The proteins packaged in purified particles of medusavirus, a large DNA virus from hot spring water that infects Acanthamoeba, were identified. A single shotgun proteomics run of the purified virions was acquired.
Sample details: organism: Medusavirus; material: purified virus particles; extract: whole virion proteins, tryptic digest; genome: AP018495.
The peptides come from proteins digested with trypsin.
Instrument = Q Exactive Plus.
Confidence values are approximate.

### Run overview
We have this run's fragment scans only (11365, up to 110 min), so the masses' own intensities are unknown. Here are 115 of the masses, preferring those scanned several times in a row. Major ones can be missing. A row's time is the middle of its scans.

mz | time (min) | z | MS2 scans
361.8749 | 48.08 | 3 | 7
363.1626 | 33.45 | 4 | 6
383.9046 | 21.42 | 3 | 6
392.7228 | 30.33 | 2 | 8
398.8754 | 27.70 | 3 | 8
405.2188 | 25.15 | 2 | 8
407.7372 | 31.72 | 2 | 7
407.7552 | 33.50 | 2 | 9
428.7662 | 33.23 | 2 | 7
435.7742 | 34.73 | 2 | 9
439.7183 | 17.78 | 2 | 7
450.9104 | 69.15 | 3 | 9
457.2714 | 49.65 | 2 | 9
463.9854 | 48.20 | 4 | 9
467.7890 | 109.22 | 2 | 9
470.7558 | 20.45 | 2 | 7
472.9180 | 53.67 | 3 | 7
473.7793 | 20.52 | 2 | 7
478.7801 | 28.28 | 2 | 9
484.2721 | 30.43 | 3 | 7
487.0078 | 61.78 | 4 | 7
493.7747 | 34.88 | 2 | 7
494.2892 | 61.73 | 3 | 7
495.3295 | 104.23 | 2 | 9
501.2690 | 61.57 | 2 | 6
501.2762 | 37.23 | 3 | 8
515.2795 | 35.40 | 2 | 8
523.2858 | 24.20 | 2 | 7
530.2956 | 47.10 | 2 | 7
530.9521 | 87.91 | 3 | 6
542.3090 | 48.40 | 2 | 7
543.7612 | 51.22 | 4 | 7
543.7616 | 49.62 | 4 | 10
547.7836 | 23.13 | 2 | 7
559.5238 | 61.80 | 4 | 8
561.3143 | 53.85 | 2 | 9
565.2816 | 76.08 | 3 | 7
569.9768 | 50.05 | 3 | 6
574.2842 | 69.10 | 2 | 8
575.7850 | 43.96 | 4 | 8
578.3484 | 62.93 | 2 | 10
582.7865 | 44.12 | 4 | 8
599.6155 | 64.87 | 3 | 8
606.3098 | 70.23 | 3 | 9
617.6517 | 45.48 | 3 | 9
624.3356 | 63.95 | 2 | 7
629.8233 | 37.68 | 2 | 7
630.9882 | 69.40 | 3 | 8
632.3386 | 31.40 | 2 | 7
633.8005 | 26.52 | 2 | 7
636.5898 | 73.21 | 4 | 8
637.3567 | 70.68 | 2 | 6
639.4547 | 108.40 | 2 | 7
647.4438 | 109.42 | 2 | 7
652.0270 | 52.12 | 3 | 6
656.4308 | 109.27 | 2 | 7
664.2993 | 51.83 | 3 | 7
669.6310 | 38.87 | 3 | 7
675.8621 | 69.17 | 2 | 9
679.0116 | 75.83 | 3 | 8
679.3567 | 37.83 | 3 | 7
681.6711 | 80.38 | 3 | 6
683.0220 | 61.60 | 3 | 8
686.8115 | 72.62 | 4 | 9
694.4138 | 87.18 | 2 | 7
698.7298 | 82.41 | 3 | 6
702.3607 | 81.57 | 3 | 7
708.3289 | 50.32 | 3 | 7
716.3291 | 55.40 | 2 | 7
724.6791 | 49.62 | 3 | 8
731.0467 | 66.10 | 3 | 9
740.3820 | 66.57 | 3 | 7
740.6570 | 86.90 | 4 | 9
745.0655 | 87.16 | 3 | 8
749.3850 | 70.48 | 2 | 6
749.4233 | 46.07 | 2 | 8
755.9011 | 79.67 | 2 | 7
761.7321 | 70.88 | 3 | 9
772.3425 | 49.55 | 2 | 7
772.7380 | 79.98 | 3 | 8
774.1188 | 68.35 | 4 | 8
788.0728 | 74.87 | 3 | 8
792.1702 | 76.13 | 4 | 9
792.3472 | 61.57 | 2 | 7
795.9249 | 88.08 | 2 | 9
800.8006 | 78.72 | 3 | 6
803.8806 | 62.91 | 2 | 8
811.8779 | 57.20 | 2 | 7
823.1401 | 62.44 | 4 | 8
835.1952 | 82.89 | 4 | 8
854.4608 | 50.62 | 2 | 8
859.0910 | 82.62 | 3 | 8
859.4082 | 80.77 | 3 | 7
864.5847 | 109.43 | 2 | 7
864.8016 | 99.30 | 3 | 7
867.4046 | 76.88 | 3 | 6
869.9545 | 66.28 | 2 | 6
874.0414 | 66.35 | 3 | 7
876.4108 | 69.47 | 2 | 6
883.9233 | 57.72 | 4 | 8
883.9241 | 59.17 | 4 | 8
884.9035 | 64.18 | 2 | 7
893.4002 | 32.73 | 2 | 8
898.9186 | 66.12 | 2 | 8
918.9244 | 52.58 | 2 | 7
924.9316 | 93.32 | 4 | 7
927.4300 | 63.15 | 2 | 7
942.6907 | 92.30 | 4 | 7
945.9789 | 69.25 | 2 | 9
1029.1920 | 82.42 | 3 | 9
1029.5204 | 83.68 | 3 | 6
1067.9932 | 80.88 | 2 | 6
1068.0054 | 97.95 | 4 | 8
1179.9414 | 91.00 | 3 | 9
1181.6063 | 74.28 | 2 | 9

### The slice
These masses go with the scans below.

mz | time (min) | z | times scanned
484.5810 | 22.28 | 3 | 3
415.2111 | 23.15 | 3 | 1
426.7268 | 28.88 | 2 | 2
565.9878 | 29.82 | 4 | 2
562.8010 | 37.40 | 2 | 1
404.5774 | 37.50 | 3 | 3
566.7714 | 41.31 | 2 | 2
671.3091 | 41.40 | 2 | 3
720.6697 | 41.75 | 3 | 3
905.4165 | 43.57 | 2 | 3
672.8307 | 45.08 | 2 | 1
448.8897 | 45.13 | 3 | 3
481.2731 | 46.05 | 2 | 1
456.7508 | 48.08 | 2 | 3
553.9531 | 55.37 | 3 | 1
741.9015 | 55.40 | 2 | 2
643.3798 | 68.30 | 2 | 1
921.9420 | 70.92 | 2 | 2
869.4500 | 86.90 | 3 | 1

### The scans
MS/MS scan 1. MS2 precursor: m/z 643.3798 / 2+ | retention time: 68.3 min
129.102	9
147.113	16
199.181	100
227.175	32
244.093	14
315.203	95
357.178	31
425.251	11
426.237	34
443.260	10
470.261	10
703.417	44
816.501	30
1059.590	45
ID: LLDQLFIQPAK
Confidence: almost certain
What each peak is: 147.113 y1 | 315.203 y3 | 443.260 y4 | 703.417 y6 | 816.501 y7 | 1059.590 y9 | 227.175 b2 | 470.261 b4 | 129.102 y1-H2O | 425.251 y4-H2O | 426.237 y4-NH3 | 199.181 a2 | 244.093 internal-DQ | 357.178 internal-LDQ

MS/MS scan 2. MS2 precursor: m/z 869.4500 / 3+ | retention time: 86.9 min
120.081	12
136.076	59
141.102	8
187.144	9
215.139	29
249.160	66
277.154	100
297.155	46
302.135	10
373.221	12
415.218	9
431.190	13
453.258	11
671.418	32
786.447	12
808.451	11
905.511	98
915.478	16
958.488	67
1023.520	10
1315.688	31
ID: LYLTAEPFADGLSEAIEDGKITPR
Confidence: highly likely
What each peak is: 373.221 y3 | 671.418 y6 | 786.447 y7 | 915.478 y8 | 1315.688 y12 | 958.488 y18++ | 277.154 b2 | 249.160 a2 | 187.144 internal-LT-CO | 215.139 internal-LT | 302.135 internal-TAE | 415.218 internal-LTAE | 431.190 internal-PFAD | 120.081 imm. F | 136.076 imm. Y

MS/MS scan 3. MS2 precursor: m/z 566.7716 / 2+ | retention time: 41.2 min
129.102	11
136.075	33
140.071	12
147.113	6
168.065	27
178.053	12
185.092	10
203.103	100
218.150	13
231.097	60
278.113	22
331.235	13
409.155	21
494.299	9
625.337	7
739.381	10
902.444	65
ID: TEYNMYLAK
Confidence: almost certain
What each peak is: 147.113 y1 | 218.150 y2 | 331.235 y3 | 494.299 y4 | 625.337 y5 | 739.381 y6 | 902.444 y7 | 231.097 b2 | 129.102 y1-H2O | 203.103 a2 | 278.113 internal-YN | 409.155 internal-YNM | 136.075 imm. Y

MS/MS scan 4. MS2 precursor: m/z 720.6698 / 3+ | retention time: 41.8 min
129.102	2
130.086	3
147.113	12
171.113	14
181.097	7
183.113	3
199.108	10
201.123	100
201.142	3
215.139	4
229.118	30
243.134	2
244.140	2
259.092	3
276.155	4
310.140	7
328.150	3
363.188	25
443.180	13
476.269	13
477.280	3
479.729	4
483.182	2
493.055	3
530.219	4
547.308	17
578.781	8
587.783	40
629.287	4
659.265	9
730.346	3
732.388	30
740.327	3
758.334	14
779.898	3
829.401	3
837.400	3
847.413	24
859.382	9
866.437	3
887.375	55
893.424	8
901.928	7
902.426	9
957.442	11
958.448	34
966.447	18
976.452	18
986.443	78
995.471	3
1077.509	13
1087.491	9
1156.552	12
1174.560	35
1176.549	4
ID: DLEEDREVPTEDGQALSEK
Confidence: almost certain
What each peak is: 147.113 y1 | 276.155 y2 | 363.188 y3 | 476.269 y4 | 547.308 y5 | 732.388 y7 | 847.413 y8 | 976.452 y9 | 1077.509 y10 | 1174.560 y11 | 587.783 y11++ | 779.898 y14++ | 837.400 y15++ | 901.928 y16++ | 966.447 y17++ | 229.118 b2 | 758.334 b6 | 887.375 b7 | 986.443 b8 | 129.102 y1-H2O | 130.086 y1-NH3 | 829.401 y8-H2O | 958.448 y9-H2O | 479.729 y9-H2O++ | 1156.552 y11-H2O | 578.781 y11-H2O++ | 957.442 y17-H2O++ | 740.327 b6-H2O | 201.123 a2 | 859.382 a7 | 171.113 internal-PT-CO | 181.097 internal-PT-H2O | 199.108 internal-PT | 215.139 internal-LE-CO | 243.134 internal-LE | 259.092 internal-EE | 310.140 internal-PTE-H2O | 328.150 internal-PTE | 443.180 internal-PTED | 530.219 internal-EEDR | 902.426 y16++ 13C

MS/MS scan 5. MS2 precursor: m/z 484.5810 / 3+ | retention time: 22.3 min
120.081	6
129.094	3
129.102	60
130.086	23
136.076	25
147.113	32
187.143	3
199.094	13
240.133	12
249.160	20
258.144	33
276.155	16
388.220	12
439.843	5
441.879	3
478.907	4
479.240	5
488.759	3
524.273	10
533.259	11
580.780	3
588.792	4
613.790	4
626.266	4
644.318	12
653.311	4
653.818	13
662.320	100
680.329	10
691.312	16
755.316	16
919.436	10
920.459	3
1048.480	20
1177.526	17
ID: KPNRFEFGAEEK
Confidence: almost certain
What each peak is: 147.113 y1 | 276.155 y2 | 533.259 y5 | 680.329 y6 | 613.790 y10++ | 662.320 y11++ | 488.759 b8++ | 524.273 b9++ | 588.792 b10++ | 653.311 b11++ | 129.102 y1-H2O | 130.086 y1-NH3 | 258.144 y2-H2O | 653.818 y11-NH3++ | 644.318 b11-H2O++ | 478.907 parent-NH3+++ | 120.081 imm. F | 479.240 parent-NH3+++ 13C

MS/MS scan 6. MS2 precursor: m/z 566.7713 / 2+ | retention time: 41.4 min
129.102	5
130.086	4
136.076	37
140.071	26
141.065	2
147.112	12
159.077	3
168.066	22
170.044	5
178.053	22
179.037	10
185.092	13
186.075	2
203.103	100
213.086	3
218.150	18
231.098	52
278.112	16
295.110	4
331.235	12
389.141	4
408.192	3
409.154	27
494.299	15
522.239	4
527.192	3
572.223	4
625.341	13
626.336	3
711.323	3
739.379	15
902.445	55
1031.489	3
The same precursor as scan 3 and at about the same time. Recurring here: scan 3's b2, y1, y2, y3, y4, y5, y6 and y7.
ID: TEYNMYLAK
Confidence: almost certain
What each peak is: 147.112 y1 | 218.150 y2 | 331.235 y3 | 494.299 y4 | 625.341 y5 | 739.379 y6 | 902.445 y7 | 1031.489 y8 | 231.098 b2 | 129.102 y1-H2O | 130.086 y1-NH3 | 213.086 b2-H2O | 203.103 a2 | 278.112 internal-YN | 295.110 internal-MY | 409.154 internal-YNM | 522.239 internal-NMYL | 136.076 imm. Y

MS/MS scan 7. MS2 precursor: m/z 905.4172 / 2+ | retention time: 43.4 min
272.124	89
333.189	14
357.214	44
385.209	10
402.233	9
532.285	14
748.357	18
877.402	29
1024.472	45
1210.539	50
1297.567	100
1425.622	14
ID: VGDLQSGEFESEAQASR
Confidence: almost certain
What each peak is: 333.189 y3 | 532.285 y5 | 748.357 y7 | 877.402 y8 | 1024.472 y9 | 1210.539 y11 | 1297.567 y12 | 1425.622 y13 | 272.124 b3 | 385.209 b4 | 357.214 a4

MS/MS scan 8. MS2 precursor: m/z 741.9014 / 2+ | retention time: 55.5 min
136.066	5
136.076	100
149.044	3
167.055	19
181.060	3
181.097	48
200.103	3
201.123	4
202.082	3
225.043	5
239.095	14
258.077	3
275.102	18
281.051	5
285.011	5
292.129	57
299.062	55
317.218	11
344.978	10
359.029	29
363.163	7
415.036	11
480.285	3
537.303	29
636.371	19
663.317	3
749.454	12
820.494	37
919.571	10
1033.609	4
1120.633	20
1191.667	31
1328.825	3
ID: YQASNVALVGYGIK
Confidence: almost certain
What each peak is: 317.218 y3 | 480.285 y4 | 537.303 y5 | 636.371 y6 | 749.454 y7 | 820.494 y8 | 919.571 y9 | 1033.609 y10 | 1120.633 y11 | 1191.667 y12 | 292.129 b2 | 363.163 b3 | 663.317 b6 | 275.102 b2-NH3 | 200.103 internal-QA | 202.082 internal-SN | 136.076 imm. Y

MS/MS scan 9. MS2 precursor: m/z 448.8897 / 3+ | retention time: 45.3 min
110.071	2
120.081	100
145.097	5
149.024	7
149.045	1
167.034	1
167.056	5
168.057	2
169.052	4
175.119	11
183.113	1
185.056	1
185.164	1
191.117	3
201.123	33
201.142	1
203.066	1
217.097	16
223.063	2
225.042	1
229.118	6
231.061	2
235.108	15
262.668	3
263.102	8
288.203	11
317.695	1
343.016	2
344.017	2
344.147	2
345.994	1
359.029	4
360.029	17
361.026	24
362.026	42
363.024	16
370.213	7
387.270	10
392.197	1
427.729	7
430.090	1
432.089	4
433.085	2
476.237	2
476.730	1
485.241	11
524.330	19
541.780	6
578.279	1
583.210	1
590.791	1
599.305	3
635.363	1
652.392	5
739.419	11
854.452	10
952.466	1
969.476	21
ID: FDIDDSQHVLR
Confidence: almost certain
What each peak is: 175.119 y1 | 288.203 y2 | 387.270 y3 | 524.330 y4 | 262.668 y4++ | 652.392 y5 | 739.419 y6 | 370.213 y6++ | 854.452 y7 | 427.729 y7++ | 969.476 y8 | 485.241 y8++ | 541.780 y9++ | 263.102 b2 | 635.363 y5-NH3 | 476.237 y8-H2O++ | 476.730 y8-NH3++ | 590.791 y10-NH3++ | 235.108 a2 | 185.056 internal-DS-H2O | 201.123 internal-DI-CO | 203.066 internal-DS | 229.118 internal-DI | 231.061 internal-DD | 344.147 internal-DID | 110.071 imm. H | 120.081 imm. F

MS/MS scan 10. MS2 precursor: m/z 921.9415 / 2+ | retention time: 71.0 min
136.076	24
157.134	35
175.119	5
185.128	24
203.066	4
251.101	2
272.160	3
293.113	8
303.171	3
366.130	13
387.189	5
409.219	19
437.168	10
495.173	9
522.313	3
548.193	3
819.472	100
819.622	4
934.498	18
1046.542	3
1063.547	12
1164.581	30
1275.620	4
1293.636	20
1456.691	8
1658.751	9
ID: AISDYETEDPSLLSFR
Confidence: almost certain
What each peak is: 175.119 y1 | 409.219 y3 | 819.472 y7 | 934.498 y8 | 1063.547 y9 | 1164.581 y10 | 1293.636 y11 | 1456.691 y12 | 1658.751 y14 | 185.128 b2 | 272.160 b3 | 387.189 b4 | 1275.620 y11-H2O | 157.134 a2 | 203.066 internal-SD | 293.113 internal-YE | 366.130 internal-SDY | 495.173 internal-SDYE | 136.076 imm. Y

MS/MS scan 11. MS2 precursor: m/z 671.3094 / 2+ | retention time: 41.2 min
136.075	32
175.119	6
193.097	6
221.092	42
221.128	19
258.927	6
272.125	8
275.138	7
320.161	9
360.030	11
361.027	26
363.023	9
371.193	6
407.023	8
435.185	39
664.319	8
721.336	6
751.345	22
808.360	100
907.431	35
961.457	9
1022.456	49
ID: YGVDVGSC(+57.02)EISR
Confidence: almost certain
What each peak is: 175.119 y1 | 664.319 y5 | 751.345 y6 | 808.360 y7 | 907.431 y8 | 1022.456 y9 | 221.092 b2 | 320.161 b3 | 435.185 b4 | 193.097 a2 | 272.125 internal-GVD | 371.193 internal-GVDV | 136.075 imm. Y

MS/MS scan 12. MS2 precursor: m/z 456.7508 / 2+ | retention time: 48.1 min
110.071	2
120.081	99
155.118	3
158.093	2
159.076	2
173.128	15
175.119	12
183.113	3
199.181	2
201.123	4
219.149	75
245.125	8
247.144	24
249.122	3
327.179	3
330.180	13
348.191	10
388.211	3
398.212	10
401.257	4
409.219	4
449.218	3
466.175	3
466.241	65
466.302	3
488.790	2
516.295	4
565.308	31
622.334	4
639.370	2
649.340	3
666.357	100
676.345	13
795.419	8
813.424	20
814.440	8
ID: VFTVGFSR
Confidence: almost certain
What each peak is: 175.119 y1 | 409.219 y3 | 466.241 y4 | 565.308 y5 | 666.357 y6 | 813.424 y7 | 247.144 b2 | 348.191 b3 | 158.093 y1-NH3 | 245.125 y2-NH3 | 449.218 y4-NH3 | 795.419 y7-H2O | 398.212 y7-H2O++ | 330.180 b3-H2O | 219.149 a2 | 173.128 internal-TV-CO | 183.113 internal-TV-H2O | 201.123 internal-TV | 249.122 internal-FT | 120.081 imm. F

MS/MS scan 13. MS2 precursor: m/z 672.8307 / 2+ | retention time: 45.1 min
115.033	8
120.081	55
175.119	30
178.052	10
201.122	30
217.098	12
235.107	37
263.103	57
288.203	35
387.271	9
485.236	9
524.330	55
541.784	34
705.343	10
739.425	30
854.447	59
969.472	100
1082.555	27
The same neutral mass as scan 9, at another charge and at about the same time. Shared peaks include scan 9's y2, y3, y4, y6, y7, y8, y8++ and y9++.
ID: FDIDDSQHVLR
Confidence: almost certain
What each peak is: 175.119 y1 | 288.203 y2 | 387.271 y3 | 524.330 y4 | 739.425 y6 | 854.447 y7 | 969.472 y8 | 485.236 y8++ | 1082.555 y9 | 541.784 y9++ | 263.103 b2 | 235.107 a2 | 120.081 imm. F

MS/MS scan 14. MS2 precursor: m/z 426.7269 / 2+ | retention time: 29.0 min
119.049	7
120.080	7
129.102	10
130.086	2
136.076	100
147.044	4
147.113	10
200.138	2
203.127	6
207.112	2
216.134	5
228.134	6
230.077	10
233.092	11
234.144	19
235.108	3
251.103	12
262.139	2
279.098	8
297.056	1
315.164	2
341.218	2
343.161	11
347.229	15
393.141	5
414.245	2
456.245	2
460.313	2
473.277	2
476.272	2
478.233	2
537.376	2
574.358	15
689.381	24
ID: YDNILSK
Confidence: almost certain
What each peak is: 147.113 y1 | 234.144 y2 | 347.229 y3 | 460.313 y4 | 574.358 y5 | 689.381 y6 | 279.098 b2 | 393.141 b3 | 129.102 y1-H2O | 130.086 y1-NH3 | 216.134 y2-H2O | 251.103 a2 | 200.138 internal-NI-CO | 228.134 internal-NI | 230.077 internal-DN | 341.218 internal-NIL | 343.161 internal-DNI | 456.245 internal-DNIL | 136.076 imm. Y

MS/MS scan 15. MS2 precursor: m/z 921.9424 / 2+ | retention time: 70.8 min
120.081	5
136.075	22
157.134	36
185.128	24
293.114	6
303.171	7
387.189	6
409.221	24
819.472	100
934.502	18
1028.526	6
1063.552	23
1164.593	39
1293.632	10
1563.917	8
The same precursor as scan 10 and at about the same time. The peaks in common include that scan's b2, b4, y3, y7, y8, y9, y10 and y11.
ID: AISDYETEDPSLLSFR
Confidence: almost certain
What each peak is: 409.221 y3 | 819.472 y7 | 934.502 y8 | 1063.552 y9 | 1164.593 y10 | 1293.632 y11 | 185.128 b2 | 387.189 b4 | 157.134 a2 | 293.114 internal-YE | 120.081 imm. F | 136.075 imm. Y

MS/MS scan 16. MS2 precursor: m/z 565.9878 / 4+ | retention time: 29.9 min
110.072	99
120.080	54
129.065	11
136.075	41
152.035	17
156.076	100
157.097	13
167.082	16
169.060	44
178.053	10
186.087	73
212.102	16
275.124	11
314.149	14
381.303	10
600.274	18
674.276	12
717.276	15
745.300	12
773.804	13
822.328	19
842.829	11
ID: GQTPSFPNEYEEHAHDEHH
Confidence: highly likely
What each peak is: 156.076 y1 | 745.300 y6 | 773.804 y12++ | 822.328 y13++ | 186.087 b2 | 275.124 y2-H2O | 169.060 b2-NH3 | 600.274 b6-H2O | 212.102 internal-PN | 110.072 imm. H | 120.080 imm. F | 136.075 imm. Y

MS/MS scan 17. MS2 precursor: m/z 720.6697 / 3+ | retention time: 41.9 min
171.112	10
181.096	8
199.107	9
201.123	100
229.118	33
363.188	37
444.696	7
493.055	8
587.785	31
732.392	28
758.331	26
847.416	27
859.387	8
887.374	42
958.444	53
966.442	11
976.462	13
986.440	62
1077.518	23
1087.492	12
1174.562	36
Same precursor as scan 4 and at about the same time. The peaks in common include scan 4's y3, y7, y8, y9, y10, y11, y11++ and y17++.
ID: DLEEDREVPTEDGQALSEK
Confidence: almost certain
What each peak is: 363.188 y3 | 732.392 y7 | 847.416 y8 | 976.462 y9 | 1077.518 y10 | 1174.562 y11 | 587.785 y11++ | 966.442 y17++ | 229.118 b2 | 758.331 b6 | 887.374 b7 | 986.440 b8 | 958.444 y9-H2O | 201.123 a2 | 171.112 internal-PT-CO | 181.096 internal-PT-H2O | 199.107 internal-PT

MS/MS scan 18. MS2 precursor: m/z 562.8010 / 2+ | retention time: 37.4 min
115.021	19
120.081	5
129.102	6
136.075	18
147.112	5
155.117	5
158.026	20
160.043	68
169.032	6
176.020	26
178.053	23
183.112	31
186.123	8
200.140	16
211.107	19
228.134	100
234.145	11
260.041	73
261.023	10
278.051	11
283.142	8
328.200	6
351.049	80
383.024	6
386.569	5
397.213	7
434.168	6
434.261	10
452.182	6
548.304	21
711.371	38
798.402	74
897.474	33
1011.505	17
ID: LNVSYNSISK
Confidence: almost certain
What each peak is: 147.112 y1 | 234.145 y2 | 434.261 y4 | 548.304 y5 | 711.371 y6 | 798.402 y7 | 897.474 y8 | 1011.505 y9 | 228.134 b2 | 129.102 y1-H2O | 211.107 b2-NH3 | 397.213 b4-NH3 | 200.140 a2 | 136.075 imm. Y

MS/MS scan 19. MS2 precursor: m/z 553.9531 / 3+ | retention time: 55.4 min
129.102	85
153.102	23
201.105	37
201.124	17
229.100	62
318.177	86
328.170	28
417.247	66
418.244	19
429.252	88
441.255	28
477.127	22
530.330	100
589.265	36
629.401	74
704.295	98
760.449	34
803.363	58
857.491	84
ID: VKDMDDVPMVLVGNK
Confidence: almost certain
What each peak is: 318.177 y3 | 417.247 y4 | 530.330 y5 | 629.401 y6 | 760.449 y7 | 857.491 y8 | 429.252 y8++ | 589.265 b5 | 704.295 b6 | 803.363 b7 | 129.102 y1-H2O | 201.105 internal-PM-CO | 229.100 internal-PM | 328.170 internal-VPM | 441.255 internal-PMVL | 477.127 internal-DMDD

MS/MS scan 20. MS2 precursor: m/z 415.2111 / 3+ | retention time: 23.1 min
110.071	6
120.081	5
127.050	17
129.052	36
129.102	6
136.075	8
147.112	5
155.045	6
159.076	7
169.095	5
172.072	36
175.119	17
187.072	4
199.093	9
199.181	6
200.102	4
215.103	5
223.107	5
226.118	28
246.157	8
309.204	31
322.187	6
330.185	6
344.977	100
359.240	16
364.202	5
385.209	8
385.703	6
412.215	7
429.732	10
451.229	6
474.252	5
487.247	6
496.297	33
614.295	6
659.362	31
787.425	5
ID: GNVDAQYHLAR
Confidence: almost certain
What each peak is: 175.119 y1 | 246.157 y2 | 359.240 y3 | 496.297 y4 | 659.362 y5 | 330.185 y5++ | 787.425 y6 | 429.732 y7++ | 487.247 y8++ | 172.072 b2 | 385.703 y6-NH3++ | 155.045 b2-NH3 | 322.187 internal-HLA | 110.071 imm. H | 136.075 imm. Y

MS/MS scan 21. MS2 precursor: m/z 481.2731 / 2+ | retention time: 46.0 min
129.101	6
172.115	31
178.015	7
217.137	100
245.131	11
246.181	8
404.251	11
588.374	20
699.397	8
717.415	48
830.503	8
ID: MLEALSAVK
Confidence: highly likely
What each peak is: 246.181 y2 | 404.251 y4 | 588.374 y6 | 717.415 y7 | 830.503 y8 | 245.131 b2 | 129.101 y1-H2O | 699.397 y7-H2O | 217.137 a2

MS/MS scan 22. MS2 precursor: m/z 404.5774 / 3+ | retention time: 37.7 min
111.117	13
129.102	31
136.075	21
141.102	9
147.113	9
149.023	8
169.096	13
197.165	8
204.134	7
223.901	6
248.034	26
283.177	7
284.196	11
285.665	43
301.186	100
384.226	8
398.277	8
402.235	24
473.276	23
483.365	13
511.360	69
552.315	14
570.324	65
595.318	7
ID: no confident match

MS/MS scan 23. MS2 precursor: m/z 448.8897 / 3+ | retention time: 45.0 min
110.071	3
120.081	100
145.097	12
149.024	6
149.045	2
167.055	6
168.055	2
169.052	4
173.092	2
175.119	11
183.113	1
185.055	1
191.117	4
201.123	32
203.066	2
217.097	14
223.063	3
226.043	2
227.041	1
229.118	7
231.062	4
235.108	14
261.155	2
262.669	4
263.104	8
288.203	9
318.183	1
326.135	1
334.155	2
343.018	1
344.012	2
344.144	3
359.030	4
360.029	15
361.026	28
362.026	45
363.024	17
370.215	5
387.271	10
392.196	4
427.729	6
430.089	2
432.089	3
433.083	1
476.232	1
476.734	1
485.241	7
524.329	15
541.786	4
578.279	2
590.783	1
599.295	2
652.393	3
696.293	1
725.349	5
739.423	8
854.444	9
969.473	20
Same precursor as scan 9 and at about the same time. The peaks in common include that scan's y5, y6, y6++, y7, y7++, y8, y8++ and y9++.
ID: FDIDDSQHVLR
Confidence: almost certain
What each peak is: 175.119 y1 | 288.203 y2 | 387.271 y3 | 524.329 y4 | 262.669 y4++ | 652.393 y5 | 739.423 y6 | 370.215 y6++ | 854.444 y7 | 427.729 y7++ | 969.473 y8 | 485.241 y8++ | 541.786 y9++ | 599.295 y10++ | 263.104 b2 | 318.183 y5-NH3++ | 476.232 y8-H2O++ | 476.734 y8-NH3++ | 590.783 y10-NH3++ | 235.108 a2 | 185.055 internal-DS-H2O | 201.123 internal-DI-CO | 203.066 internal-DS | 229.118 internal-DI | 231.062 internal-DD | 344.144 internal-DID | 110.071 imm. H | 120.081 imm. F

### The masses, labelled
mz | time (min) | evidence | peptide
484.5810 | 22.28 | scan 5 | KPNRFEFGAEEK
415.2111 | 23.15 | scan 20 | GNVDAQYHLAR
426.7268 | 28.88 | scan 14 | YDNILSK
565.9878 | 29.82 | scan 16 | GQTPSFPNEYEEHAHDEHH
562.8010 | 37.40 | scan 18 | LNVSYNSISK
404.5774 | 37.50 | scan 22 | unassigned
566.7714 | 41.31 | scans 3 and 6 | TEYNMYLAK
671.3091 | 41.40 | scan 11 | YGVDVGSC(+57.02)EISR
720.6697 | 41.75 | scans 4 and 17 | DLEEDREVPTEDGQALSEK
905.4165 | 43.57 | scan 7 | VGDLQSGEFESEAQASR
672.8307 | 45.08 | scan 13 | FDIDDSQHVLR
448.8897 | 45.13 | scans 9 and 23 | FDIDDSQHVLR
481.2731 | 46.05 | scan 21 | MLEALSAVK
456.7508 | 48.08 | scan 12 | VFTVGFSR
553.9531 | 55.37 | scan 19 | VKDMDDVPMVLVGNK
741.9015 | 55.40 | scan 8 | YQASNVALVGYGIK
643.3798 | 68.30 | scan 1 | LLDQLFIQPAK
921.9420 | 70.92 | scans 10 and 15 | AISDYETEDPSLLSFR
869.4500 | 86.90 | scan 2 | LYLTAEPFADGLSEAIEDGKITPR